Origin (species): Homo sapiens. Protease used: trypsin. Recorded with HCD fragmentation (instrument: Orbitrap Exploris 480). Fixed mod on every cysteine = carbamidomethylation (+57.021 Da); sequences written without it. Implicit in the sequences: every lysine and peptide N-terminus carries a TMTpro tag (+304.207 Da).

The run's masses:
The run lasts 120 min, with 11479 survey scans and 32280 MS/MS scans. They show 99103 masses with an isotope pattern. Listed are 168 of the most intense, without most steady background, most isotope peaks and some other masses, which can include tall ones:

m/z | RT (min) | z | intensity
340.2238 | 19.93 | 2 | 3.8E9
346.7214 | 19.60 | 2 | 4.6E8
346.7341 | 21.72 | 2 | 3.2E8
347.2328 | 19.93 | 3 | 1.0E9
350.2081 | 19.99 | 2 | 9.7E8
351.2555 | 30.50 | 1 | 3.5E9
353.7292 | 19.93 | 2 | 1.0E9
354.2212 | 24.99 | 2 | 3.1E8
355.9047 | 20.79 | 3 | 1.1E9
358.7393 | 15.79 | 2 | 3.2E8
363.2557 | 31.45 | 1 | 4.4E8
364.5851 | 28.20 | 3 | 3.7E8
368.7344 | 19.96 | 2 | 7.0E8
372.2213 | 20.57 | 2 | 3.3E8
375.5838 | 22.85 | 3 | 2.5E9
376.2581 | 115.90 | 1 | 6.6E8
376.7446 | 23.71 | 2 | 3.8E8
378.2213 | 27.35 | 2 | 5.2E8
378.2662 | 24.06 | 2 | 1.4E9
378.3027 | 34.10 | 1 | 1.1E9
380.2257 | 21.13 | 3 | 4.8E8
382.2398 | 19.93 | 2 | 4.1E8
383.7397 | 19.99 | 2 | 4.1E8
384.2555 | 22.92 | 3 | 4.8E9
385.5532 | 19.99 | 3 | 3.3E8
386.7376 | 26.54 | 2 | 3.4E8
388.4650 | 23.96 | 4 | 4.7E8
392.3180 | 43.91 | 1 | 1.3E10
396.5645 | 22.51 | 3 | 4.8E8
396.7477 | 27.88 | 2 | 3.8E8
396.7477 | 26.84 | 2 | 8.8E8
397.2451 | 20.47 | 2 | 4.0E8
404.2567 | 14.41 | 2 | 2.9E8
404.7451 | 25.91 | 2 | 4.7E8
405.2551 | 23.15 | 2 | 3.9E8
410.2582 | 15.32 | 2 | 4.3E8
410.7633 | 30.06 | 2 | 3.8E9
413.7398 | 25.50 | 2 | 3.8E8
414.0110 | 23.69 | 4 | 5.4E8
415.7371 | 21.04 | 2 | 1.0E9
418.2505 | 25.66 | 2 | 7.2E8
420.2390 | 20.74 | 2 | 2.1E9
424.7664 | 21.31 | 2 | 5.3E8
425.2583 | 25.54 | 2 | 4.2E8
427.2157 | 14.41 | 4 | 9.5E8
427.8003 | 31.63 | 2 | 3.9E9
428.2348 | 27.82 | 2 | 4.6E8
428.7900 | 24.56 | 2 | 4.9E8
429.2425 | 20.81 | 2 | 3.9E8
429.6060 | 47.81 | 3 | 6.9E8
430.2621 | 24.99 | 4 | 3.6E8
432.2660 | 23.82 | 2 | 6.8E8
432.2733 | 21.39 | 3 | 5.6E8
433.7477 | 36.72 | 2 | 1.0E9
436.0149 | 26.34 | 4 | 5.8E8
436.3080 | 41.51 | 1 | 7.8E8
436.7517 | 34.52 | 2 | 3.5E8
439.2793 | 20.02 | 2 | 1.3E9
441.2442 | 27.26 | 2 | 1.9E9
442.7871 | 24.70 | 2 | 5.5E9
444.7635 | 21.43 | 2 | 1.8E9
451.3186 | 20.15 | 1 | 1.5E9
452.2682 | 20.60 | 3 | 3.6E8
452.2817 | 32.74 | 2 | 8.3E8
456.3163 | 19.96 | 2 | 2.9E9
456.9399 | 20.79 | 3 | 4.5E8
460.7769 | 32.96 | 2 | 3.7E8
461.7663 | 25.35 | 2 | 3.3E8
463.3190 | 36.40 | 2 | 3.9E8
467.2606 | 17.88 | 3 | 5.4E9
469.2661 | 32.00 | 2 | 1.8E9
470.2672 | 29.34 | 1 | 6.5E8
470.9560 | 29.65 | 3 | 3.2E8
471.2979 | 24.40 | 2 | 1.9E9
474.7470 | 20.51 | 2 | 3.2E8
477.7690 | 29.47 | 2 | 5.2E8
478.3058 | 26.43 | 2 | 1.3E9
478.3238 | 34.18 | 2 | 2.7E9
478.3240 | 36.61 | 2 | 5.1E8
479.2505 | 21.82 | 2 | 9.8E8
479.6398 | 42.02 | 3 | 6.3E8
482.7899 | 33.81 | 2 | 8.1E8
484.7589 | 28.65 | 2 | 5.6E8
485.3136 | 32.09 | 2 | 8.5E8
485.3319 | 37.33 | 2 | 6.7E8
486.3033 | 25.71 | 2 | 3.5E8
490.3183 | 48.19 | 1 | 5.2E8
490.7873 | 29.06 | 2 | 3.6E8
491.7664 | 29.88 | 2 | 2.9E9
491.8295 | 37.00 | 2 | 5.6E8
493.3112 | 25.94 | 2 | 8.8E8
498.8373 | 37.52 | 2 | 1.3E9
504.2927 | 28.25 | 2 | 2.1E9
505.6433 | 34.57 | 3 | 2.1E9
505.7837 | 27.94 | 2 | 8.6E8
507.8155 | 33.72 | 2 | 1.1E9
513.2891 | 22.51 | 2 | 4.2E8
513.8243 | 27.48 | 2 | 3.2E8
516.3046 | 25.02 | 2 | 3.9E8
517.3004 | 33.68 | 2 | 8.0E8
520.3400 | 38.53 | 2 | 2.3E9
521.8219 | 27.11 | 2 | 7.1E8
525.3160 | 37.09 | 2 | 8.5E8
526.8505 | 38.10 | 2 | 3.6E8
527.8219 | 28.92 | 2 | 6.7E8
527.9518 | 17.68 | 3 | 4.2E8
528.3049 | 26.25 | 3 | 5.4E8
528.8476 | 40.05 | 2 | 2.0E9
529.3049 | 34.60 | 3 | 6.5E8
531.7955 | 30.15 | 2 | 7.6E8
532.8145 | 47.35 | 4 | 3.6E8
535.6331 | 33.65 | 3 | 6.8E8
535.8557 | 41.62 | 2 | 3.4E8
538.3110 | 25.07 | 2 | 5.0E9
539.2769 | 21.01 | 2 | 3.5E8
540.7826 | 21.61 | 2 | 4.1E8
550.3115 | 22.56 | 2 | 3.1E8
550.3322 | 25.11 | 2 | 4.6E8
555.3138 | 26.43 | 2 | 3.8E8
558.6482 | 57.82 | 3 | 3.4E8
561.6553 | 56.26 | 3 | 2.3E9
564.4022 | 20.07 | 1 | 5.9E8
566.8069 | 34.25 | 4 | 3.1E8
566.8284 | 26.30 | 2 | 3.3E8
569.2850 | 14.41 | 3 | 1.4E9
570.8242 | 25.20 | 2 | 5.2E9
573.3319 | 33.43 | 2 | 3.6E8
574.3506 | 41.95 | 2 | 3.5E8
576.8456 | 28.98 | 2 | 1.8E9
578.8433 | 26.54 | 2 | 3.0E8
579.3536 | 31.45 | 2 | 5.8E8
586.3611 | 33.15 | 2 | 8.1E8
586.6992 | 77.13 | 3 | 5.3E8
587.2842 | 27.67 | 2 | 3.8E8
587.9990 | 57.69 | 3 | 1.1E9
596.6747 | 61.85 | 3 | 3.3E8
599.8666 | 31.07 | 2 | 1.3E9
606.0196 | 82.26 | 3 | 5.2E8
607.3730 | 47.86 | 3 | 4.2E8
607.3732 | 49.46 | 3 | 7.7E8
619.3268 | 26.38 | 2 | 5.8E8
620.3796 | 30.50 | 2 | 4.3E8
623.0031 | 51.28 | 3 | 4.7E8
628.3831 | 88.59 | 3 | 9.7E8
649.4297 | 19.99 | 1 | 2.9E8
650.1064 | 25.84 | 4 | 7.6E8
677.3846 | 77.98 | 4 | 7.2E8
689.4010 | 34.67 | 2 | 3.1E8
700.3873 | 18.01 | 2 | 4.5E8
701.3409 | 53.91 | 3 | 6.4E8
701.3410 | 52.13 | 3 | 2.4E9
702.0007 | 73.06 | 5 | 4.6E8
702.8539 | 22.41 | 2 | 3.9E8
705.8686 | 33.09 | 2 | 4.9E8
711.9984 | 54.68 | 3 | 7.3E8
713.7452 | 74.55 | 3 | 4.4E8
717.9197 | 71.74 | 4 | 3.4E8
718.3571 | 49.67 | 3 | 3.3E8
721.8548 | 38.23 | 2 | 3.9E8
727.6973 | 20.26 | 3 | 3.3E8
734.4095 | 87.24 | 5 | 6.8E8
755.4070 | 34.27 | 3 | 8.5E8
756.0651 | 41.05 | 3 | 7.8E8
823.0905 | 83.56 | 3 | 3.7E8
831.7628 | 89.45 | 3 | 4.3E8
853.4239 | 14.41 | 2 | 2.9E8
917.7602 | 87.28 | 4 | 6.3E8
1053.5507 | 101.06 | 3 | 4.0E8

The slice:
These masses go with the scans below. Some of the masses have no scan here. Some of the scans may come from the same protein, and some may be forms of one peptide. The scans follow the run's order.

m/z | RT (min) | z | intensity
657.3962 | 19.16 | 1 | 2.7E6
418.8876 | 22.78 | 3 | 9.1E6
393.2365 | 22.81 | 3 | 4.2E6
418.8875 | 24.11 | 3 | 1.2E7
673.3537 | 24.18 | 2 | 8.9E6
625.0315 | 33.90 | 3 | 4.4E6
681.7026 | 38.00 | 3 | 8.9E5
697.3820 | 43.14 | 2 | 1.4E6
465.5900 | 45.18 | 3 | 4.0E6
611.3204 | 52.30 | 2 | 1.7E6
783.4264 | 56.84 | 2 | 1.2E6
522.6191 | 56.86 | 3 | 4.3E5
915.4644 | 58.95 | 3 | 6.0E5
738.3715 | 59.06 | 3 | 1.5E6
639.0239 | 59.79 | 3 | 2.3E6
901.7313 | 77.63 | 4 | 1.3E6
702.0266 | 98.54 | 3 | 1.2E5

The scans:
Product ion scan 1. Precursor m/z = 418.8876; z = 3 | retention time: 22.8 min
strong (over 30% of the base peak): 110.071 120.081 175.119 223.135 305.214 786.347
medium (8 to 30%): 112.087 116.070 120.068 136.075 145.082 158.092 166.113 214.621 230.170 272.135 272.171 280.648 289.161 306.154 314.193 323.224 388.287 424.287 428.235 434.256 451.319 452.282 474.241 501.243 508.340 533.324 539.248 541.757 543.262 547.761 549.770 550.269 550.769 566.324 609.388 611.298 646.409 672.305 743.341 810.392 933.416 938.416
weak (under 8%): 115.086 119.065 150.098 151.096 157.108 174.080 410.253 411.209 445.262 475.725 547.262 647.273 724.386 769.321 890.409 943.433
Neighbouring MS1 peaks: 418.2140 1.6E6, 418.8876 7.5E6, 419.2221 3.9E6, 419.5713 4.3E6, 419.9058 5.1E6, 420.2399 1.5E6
Peak labels: 175.119 y1 +R; 166.113 y2^2 +R; 445.262 y3 +N; 223.135 y3^2; 280.648 y4^2 +N(+0.98); 452.282 b1 +F; 566.324 b2 +N; 810.392 b4 +EN(+0.98); 157.108 y1-H2O; 158.092 y1-NH3; 314.193 y2-NH3; 428.235 y3-NH3; 214.621 y3-NH3^2; 543.262 y4-NH3; 272.135 y4-NH3^2; 672.305 y5-NH3; 786.347 y6-NH3; 424.287 a1; 112.087 Imm-R-NH3; 120.081 Imm-F; 305.214 whole tag
Candidate: FNEN(+0.98)NRR - 99%

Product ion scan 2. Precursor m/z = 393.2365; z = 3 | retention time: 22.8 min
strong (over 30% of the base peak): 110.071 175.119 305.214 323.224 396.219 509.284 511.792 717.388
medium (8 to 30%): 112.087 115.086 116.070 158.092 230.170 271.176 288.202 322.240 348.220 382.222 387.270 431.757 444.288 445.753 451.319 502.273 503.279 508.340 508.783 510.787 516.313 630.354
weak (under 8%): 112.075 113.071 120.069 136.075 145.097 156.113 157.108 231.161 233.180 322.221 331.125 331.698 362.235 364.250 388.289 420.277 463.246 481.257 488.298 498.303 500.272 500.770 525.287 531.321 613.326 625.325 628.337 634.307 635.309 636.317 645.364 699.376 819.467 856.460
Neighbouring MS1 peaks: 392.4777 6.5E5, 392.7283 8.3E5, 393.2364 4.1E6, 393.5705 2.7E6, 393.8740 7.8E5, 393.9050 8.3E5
Peak labels: 175.119 y1 +R; 288.202 y2 +L; 387.270 y3 +V; 516.313 y4 +E; 630.354 y5 +N; 717.388 y6 +S; 231.161 b1^2 +R; 331.698 b3^2 +SN; 396.219 b4^2 +E; 445.753 b5^2 +V; 157.108 y1-H2O; 158.092 y1-NH3; 271.176 y2-NH3; 498.303 y4-H2O; 613.326 y5-NH3; 699.376 y6-H2O; 531.321 b2-NH3; 645.364 b3-NH3; 331.125 int SNE; 112.087 Imm-R-NH3; 305.214 whole tag
Candidate: RSNEVLR - 99%

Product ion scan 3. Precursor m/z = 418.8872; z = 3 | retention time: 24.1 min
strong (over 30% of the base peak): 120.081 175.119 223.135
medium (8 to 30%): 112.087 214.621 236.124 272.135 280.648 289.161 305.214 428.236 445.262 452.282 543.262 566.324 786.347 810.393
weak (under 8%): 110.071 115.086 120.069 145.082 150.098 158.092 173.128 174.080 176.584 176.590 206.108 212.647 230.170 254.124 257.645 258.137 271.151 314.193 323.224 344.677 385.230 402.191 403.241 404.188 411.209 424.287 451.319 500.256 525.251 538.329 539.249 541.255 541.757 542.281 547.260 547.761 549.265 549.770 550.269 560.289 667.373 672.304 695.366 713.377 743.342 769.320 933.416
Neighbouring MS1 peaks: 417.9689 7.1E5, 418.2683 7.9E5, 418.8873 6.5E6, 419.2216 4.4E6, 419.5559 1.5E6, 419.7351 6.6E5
The same precursor as scan 1. The peaks in common include that scan's b1, b2, b4, y1, y3, y3^2 and y4^2.
Peak labels: 175.119 y1 +R; 445.262 y3 +NR; 223.135 y3^2; 560.289 y4 +N(+0.98); 280.648 y4^2; 402.191 y6^2 +NE; 452.282 b1 +F; 566.324 b2 +N; 695.366 b3 +E; 810.393 b4 +N(+0.98); 158.092 y1-NH3; 314.193 y2-NH3; 428.236 y3-NH3; 214.621 y3-NH3^2; 542.281 y4-H2O; 543.262 y4-NH3; 272.135 y4-NH3^2; 672.304 y5-NH3; 786.347 y6-NH3; 424.287 a1; 538.329 a2; 667.373 a3; 271.151 int NR; 112.087 Imm-R-NH3; 120.081 Imm-F; 305.214 whole tag
Candidate: FNEN(+0.98)NRR - 98%

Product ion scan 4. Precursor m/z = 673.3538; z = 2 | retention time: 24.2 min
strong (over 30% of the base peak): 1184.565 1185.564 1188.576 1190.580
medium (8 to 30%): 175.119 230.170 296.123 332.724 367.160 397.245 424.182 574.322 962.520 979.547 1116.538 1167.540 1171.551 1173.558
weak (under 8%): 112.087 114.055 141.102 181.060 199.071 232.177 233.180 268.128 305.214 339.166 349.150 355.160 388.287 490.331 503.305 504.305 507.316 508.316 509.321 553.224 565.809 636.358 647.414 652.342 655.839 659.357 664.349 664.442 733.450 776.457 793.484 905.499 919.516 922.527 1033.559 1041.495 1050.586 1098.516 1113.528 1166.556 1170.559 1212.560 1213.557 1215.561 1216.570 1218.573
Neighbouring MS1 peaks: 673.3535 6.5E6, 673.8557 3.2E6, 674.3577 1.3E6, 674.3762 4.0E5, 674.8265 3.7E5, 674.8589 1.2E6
Peak labels: -
Candidate: no peptide assigned

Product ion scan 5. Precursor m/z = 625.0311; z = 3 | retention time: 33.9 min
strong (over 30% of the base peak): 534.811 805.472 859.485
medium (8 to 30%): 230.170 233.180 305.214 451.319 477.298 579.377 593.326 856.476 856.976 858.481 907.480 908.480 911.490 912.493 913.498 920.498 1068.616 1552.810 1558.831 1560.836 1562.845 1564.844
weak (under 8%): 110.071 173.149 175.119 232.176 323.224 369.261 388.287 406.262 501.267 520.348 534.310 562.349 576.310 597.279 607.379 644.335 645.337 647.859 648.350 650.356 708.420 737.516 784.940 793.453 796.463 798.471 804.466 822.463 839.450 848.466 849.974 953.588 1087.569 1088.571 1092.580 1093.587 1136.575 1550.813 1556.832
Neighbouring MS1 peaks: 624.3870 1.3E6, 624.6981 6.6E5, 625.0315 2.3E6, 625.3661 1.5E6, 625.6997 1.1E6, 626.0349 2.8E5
Peak labels: 451.319 y1 +K; 579.377 y2 +Q; 708.420 y3 +E; 805.472 y4 +P; 920.498 y5 +D; 1136.575 y7 +TD; 737.516 b1 +K; 369.261 b1^2; 953.588 b3 +TD; 477.298 b3^2; 1068.616 b4 +D; 534.811 b4^2; 647.859 b6^2 +PE; 562.349 y2-NH3; 305.214 whole tag
Candidate: KTDDPEQK - 99%

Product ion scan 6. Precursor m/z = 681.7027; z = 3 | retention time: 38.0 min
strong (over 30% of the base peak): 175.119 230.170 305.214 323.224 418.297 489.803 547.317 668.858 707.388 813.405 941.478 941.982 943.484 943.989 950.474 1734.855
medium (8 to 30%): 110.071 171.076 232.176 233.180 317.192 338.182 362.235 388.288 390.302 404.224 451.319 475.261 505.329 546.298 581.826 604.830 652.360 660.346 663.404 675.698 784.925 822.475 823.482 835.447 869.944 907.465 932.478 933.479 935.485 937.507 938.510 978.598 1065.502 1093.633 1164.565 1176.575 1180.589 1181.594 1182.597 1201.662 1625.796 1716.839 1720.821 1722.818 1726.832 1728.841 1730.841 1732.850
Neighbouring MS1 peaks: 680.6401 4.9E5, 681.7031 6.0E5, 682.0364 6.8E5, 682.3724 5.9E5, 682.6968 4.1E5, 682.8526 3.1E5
Peak labels: 175.119 y1 +R; 317.192 y3 +AA; 404.224 y4 +S; 475.261 y5 +A; 546.298 y6 +A; 978.598 y7 +K; 489.803 y7^2; 1093.633 y8 +D; 547.317 y8^2; 604.830 y9^2 +N(+0.98); 668.858 y10^2 +Q; 1625.796 y13 +SSD; 813.405 y13^2; 418.297 b1 +L; 505.329 b2 +S; 707.388 b4 +SD; 835.447 b5 +Q; 950.474 b6 +N(+0.98); 1065.502 b7 +D; 784.925 b9^2 +KA; 660.346 y10-NH3^2; 390.302 a1; 675.698 p-H2O^3; 305.214 whole tag
Candidate: LSSDQN(+0.98)DKAASAAR - 99%

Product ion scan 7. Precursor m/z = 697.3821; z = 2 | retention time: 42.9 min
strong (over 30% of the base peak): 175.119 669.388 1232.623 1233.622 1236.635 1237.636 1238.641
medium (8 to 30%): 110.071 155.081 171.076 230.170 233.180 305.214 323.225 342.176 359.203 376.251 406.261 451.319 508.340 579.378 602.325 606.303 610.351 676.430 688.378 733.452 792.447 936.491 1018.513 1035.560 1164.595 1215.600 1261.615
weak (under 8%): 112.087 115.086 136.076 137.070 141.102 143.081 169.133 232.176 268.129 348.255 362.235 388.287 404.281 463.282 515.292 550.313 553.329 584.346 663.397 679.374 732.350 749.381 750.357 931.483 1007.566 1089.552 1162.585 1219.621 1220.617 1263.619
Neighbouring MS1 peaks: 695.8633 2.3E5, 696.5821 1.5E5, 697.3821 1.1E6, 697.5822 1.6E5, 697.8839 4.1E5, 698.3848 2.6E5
Peak labels: 175.119 y1 +R; 359.203 y3 +PS; 515.292 y5 +GV; 602.325 y6 +S; 931.483 y9 +SLE; 1018.513 y10 +S; 376.251 b1 +A; 463.282 b2 +S; 550.313 b3 +S; 663.397 b4 +L; 792.447 b5 +E; 936.491 b7 +SG; 1035.560 b8 +V; 342.176 y3-NH3; 348.255 a1; 1007.566 a8; 688.378 p-H2O^2; 112.087 Imm-R-NH3; 305.214 whole tag
Candidate: ASSLESGVPSR - 99%

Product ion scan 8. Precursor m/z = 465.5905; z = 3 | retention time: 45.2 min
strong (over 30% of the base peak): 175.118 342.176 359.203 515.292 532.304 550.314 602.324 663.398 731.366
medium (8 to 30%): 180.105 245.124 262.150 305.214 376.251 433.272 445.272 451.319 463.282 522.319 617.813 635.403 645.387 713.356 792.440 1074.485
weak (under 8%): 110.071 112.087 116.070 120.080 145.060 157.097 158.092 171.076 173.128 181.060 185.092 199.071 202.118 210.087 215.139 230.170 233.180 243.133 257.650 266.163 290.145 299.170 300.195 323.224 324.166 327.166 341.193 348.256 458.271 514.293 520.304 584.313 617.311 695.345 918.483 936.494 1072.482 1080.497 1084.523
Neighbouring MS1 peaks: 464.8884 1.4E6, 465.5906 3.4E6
Peak labels: 175.118 y1 +R; 262.150 y2 +S; 359.203 y3 +P; 180.105 y3^2; 458.271 y4 +V; 515.292 y5 +G; 602.324 y6 +S; 731.366 y7 +E; 376.251 b1 +A; 463.282 b2 +S; 550.314 b3 +S; 663.398 b4 +L; 792.440 b5 +E; 936.494 b7 +SG; 158.092 y1-NH3; 245.124 y2-NH3; 341.193 y3-H2O; 342.176 y3-NH3; 584.313 y6-H2O; 713.356 y7-H2O; 445.272 b2-H2O; 532.304 b3-H2O; 645.387 b4-H2O; 918.483 b7-H2O; 348.256 a1; 522.319 a3; 635.403 a4; 145.060 int SG; 157.097 int GV; 185.092 int PS; 215.139 int LE-CO; 243.133 int LE; 112.087 Imm-R-NH3; 305.214 whole tag
Candidate: ASSLESGVPSR with an M+1 precursor - 99%

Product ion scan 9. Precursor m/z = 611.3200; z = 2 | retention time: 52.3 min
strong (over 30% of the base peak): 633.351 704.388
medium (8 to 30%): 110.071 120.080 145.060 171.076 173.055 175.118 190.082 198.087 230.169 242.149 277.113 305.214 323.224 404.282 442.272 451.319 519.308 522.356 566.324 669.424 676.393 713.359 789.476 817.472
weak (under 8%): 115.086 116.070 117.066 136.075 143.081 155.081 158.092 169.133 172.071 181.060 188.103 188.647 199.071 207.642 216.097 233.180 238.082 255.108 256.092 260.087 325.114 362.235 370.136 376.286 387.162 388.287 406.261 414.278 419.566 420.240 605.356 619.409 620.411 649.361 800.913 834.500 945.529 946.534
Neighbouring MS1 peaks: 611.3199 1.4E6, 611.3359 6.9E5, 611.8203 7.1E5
Peak labels: 190.082 y2 +GN; 277.113 y3 +S; 404.282 b1 +V; 519.308 b2 +D; 633.351 b3 +N; 704.388 b4 +A; 817.472 b5 +L; 945.529 b6 +Q; 172.071 y2-H2O; 173.055 y2-NH3; 260.087 y3-NH3; 387.162 y4-H2O; 376.286 a1; 605.356 a3; 676.393 a4; 789.476 a5; 117.066 int SG-CO; 145.060 int SG; 188.103 int QS-CO; 198.087 int QS-H2O; 216.097 int QS; 242.149 int LQ; 305.214 whole tag
Candidate: VDNALQSGN - 99%

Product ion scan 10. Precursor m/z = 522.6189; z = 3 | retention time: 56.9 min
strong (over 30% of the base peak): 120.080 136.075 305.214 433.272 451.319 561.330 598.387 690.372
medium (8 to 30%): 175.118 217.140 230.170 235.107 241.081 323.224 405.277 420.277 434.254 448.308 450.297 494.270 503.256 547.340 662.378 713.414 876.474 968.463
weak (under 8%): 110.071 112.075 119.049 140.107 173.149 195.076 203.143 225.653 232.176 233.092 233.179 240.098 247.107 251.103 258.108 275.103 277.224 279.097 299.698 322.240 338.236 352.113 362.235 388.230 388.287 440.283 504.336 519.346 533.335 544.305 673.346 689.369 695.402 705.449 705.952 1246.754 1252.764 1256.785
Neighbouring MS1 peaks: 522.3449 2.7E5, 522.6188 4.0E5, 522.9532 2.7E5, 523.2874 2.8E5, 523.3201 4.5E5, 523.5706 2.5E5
Peak labels: 451.319 y1 +K; 598.387 y2 +F; 299.698 y2^2; 713.414 y3 +D; 876.474 y4 +Y; 433.272 b1 +Q; 561.330 b2 +Q; 690.372 b3 +E; 968.463 b5 +YD; 695.402 y3-H2O; 544.305 b2-NH3; 673.346 b3-NH3; 405.277 a1; 533.335 a2; 662.378 a3; 240.098 int QE-H2O; 251.103 int YD-CO; 258.108 int QE; 279.097 int YD; 120.080 Imm-F; 136.075 Imm-Y; 305.214 whole tag
Candidate: QQEYDFK - 99%

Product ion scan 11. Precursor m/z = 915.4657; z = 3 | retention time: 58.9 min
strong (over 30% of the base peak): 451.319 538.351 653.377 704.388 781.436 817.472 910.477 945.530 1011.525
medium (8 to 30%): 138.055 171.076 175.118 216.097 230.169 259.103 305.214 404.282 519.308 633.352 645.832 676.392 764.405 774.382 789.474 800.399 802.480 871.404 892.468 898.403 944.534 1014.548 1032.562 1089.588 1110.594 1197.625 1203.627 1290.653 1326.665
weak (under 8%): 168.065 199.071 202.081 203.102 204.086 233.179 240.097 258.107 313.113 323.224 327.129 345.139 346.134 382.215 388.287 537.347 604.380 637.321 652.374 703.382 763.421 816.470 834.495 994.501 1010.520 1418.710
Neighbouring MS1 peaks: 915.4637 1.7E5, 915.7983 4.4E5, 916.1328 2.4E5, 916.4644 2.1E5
Against scan 9, the neutral mass is about 1522.75 Da heavier. The peaks in common include scan 9's b1, b2, b3, b4, b5 and b6.
Peak labels: 451.319 y1 +K; 538.351 y2 +S; 653.377 y3 +D; 781.436 y4 +Q; 910.477 y5 +E; 1011.525 y6 +T; 1110.594 y7 +V; 1197.625 y8 +S; 1326.665 y9 +E; 404.282 b1 +V; 519.308 b2 +D; 633.352 b3 +N; 704.388 b4 +A; 817.472 b5 +L; 945.530 b6 +Q; 1032.562 b7 +S; 1089.588 b8 +G; 1203.627 b9 +N; 1290.653 b10 +S; 1418.710 b11 +Q; 763.421 y4-H2O; 764.405 y4-NH3; 382.215 y4-H2O^2; 892.468 y5-H2O; 994.501 y6-NH3; 1014.548 b7-H2O; 676.392 a4; 789.474 a5; 202.081 int NS; 216.097 int QS; 240.097 int QE-H2O; 258.107 int QE; 259.103 int SGN; 327.129 int SQE-H2O; 345.139 int SQE; 346.134 int SGNS; 305.214 whole tag
Candidate: VDNALQSGNSQESVTEQDSK - 99%

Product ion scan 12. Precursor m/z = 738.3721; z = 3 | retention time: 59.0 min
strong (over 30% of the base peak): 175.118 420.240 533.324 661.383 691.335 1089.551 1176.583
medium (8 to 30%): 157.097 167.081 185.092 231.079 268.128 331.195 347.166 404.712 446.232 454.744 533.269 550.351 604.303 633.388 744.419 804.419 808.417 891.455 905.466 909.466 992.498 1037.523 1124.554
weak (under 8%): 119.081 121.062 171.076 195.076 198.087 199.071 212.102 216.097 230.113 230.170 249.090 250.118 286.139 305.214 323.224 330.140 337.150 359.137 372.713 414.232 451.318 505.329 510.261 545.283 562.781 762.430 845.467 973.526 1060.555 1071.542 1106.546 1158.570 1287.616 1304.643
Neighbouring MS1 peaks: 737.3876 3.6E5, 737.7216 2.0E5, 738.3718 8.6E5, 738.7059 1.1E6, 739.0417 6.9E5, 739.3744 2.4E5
Peak labels: 175.118 y1 +R; 347.166 y3 +GD; 446.232 y4 +V; 533.269 y5 +S; 604.303 y6 +A; 691.335 y7 +S; 804.419 y8 +L; 905.466 y9 +T; 992.498 y10 +S; 1089.551 y11 +P; 545.283 y11^2; 1176.583 y12 +S; 1304.643 y13 +Q; 420.240 b1 +D; 533.324 b2 +I; 661.383 b3 +Q; 808.417 b4 +M(+15.99); 909.466 b5 +T; 1037.523 b6 +Q; 1124.554 b7 +S; 330.140 y3-NH3; 1071.542 y11-H2O; 1158.570 y12-H2O; 1287.616 y13-NH3; 744.419 b4-CH4SO; 845.467 b5-CH4SO; 891.455 b5-H2O; 973.526 b6-CH4SO; 1060.555 b7-CH4SO; 1106.546 b7-H2O; 505.329 a2; 633.388 a3; 157.097 int VG; 167.081 int SP-H2O; 185.092 int SP; 198.087 int QS-H2O; 212.102 int TQ-H2O; 216.097 int QS; 230.113 int TQ; 231.079 int M(+15.99)T-H2O; 249.090 int M(+15.99)T; 268.128 int PST-H2O; 286.139 int PST; 305.214 whole tag
Candidate: DIQM(+15.99)TQSPSTLSASVGDR - 99%

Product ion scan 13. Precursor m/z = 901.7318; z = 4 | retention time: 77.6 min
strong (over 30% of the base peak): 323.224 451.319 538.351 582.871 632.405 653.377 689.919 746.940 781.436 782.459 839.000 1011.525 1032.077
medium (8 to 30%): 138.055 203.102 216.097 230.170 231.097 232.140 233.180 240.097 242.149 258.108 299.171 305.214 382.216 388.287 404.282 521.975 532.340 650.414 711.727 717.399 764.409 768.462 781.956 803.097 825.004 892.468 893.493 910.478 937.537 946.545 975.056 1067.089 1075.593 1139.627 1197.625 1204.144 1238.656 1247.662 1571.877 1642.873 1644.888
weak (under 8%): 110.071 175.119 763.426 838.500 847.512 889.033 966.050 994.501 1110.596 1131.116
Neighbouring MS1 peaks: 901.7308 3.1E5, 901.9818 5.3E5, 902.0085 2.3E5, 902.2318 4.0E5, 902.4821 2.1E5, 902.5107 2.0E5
Peak labels: -
Candidate: unidentified

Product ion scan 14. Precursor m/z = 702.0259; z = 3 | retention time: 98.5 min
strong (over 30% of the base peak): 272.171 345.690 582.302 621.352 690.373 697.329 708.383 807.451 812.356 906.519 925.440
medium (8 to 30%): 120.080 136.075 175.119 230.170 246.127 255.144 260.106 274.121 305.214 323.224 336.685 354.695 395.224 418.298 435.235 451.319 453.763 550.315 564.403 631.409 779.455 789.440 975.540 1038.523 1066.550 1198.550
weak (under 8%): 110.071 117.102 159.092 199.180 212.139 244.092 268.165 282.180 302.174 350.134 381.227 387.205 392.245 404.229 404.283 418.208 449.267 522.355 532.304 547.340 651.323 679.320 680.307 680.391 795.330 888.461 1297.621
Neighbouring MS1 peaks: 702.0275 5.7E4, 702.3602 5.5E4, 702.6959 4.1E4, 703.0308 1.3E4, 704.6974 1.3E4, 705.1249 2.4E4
Peak labels: 175.119 y1 +R; 272.171 y2 +P; 435.235 y3 +Y; 582.302 y4 +F; 697.329 y5 +N(+0.98); 812.356 y6 +N(+0.98); 925.440 y7 +L; 1038.523 y8 +L; 1198.550 y9 +C; 1297.621 y10 +V; 392.245 b1 +S; 449.267 b2 +G; 550.315 b3 +T; 621.352 b4 +A; 708.383 b5 +S; 807.451 b6 +V; 906.519 b7 +V; 1066.550 b8 +C; 255.144 y2-NH3; 418.208 y3-NH3; 680.307 y5-NH3; 795.330 y6-NH3; 532.304 b3-H2O; 690.373 b5-H2O; 789.440 b6-H2O; 680.391 a5; 779.455 a6; 246.127 int CL-CO; 260.106 int VC; 274.121 int CL; 387.205 int CLL; 120.080 Imm-F; 136.075 Imm-Y; 305.214 whole tag
Candidate: SGTASVVCLLN(+0.98)N(+0.98)FYPR - 99%

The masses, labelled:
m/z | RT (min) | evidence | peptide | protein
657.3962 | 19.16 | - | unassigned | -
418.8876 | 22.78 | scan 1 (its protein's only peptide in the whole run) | FNEN(+0.98)NRR | LGALS3 (rests on one peptide)
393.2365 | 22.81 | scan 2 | RSNEVLR | ASPH
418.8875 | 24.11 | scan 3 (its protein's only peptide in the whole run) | FNEN(+0.98)NRR | LGALS3 (rests on one peptide)
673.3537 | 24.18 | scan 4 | unassigned | -
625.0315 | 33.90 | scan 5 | KTDDPEQK | ASPH
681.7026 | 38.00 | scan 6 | LSSDQN(+0.98)DKAASAAR | LMNB2
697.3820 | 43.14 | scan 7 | ASSLESGVPSR | Immunoglobulin kappa light chain (P0DOX7) (or a close relative)
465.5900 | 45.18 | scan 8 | ASSLESGVPSR with an M+1 precursor | Immunoglobulin kappa light chain (P0DOX7) (or a close relative)
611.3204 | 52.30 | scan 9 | VDNALQSGN | Immunoglobulin kappa light chain (P0DOX7) (or a close relative)
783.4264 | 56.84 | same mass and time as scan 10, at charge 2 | QQEYDFK | LMNB2
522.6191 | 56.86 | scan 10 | QQEYDFK | LMNB2
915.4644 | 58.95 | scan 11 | VDNALQSGNSQESVTEQDSK | Immunoglobulin kappa light chain (P0DOX7) (or a close relative)
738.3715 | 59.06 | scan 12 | DIQM(+15.99)TQSPSTLSASVGDR | Immunoglobulin kappa light chain (P0DOX7) (or a close relative)
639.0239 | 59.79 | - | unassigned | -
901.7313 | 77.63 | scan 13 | unassigned | -
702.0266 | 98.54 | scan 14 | SGTASVVCLLN(+0.98)N(+0.98)FYPR | Immunoglobulin kappa light chain (P0DOX7) (or a close relative)

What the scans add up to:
- Scans 2 and 5: 2 peptides of Aspartyl/asparaginyl beta-hydroxylase (ASPH, Q12797). These scans cover residues 316-323 and 393-399 of its 758 residues.
- Scans 6 and 10: 2 peptides of Lamin-B2 (LMNB2, Q03252). These scans cover residues 249-255 and 291-304 of its 620 residues.
- Scans 7, 8, 9, 11, 12 and 14: 5 peptides of Immunoglobulin kappa light chain (P0DOX7). These scans cover residues 1-18, 51-61, 127-142 and 150-169 of its 214 residues. Each could also come from a close relative.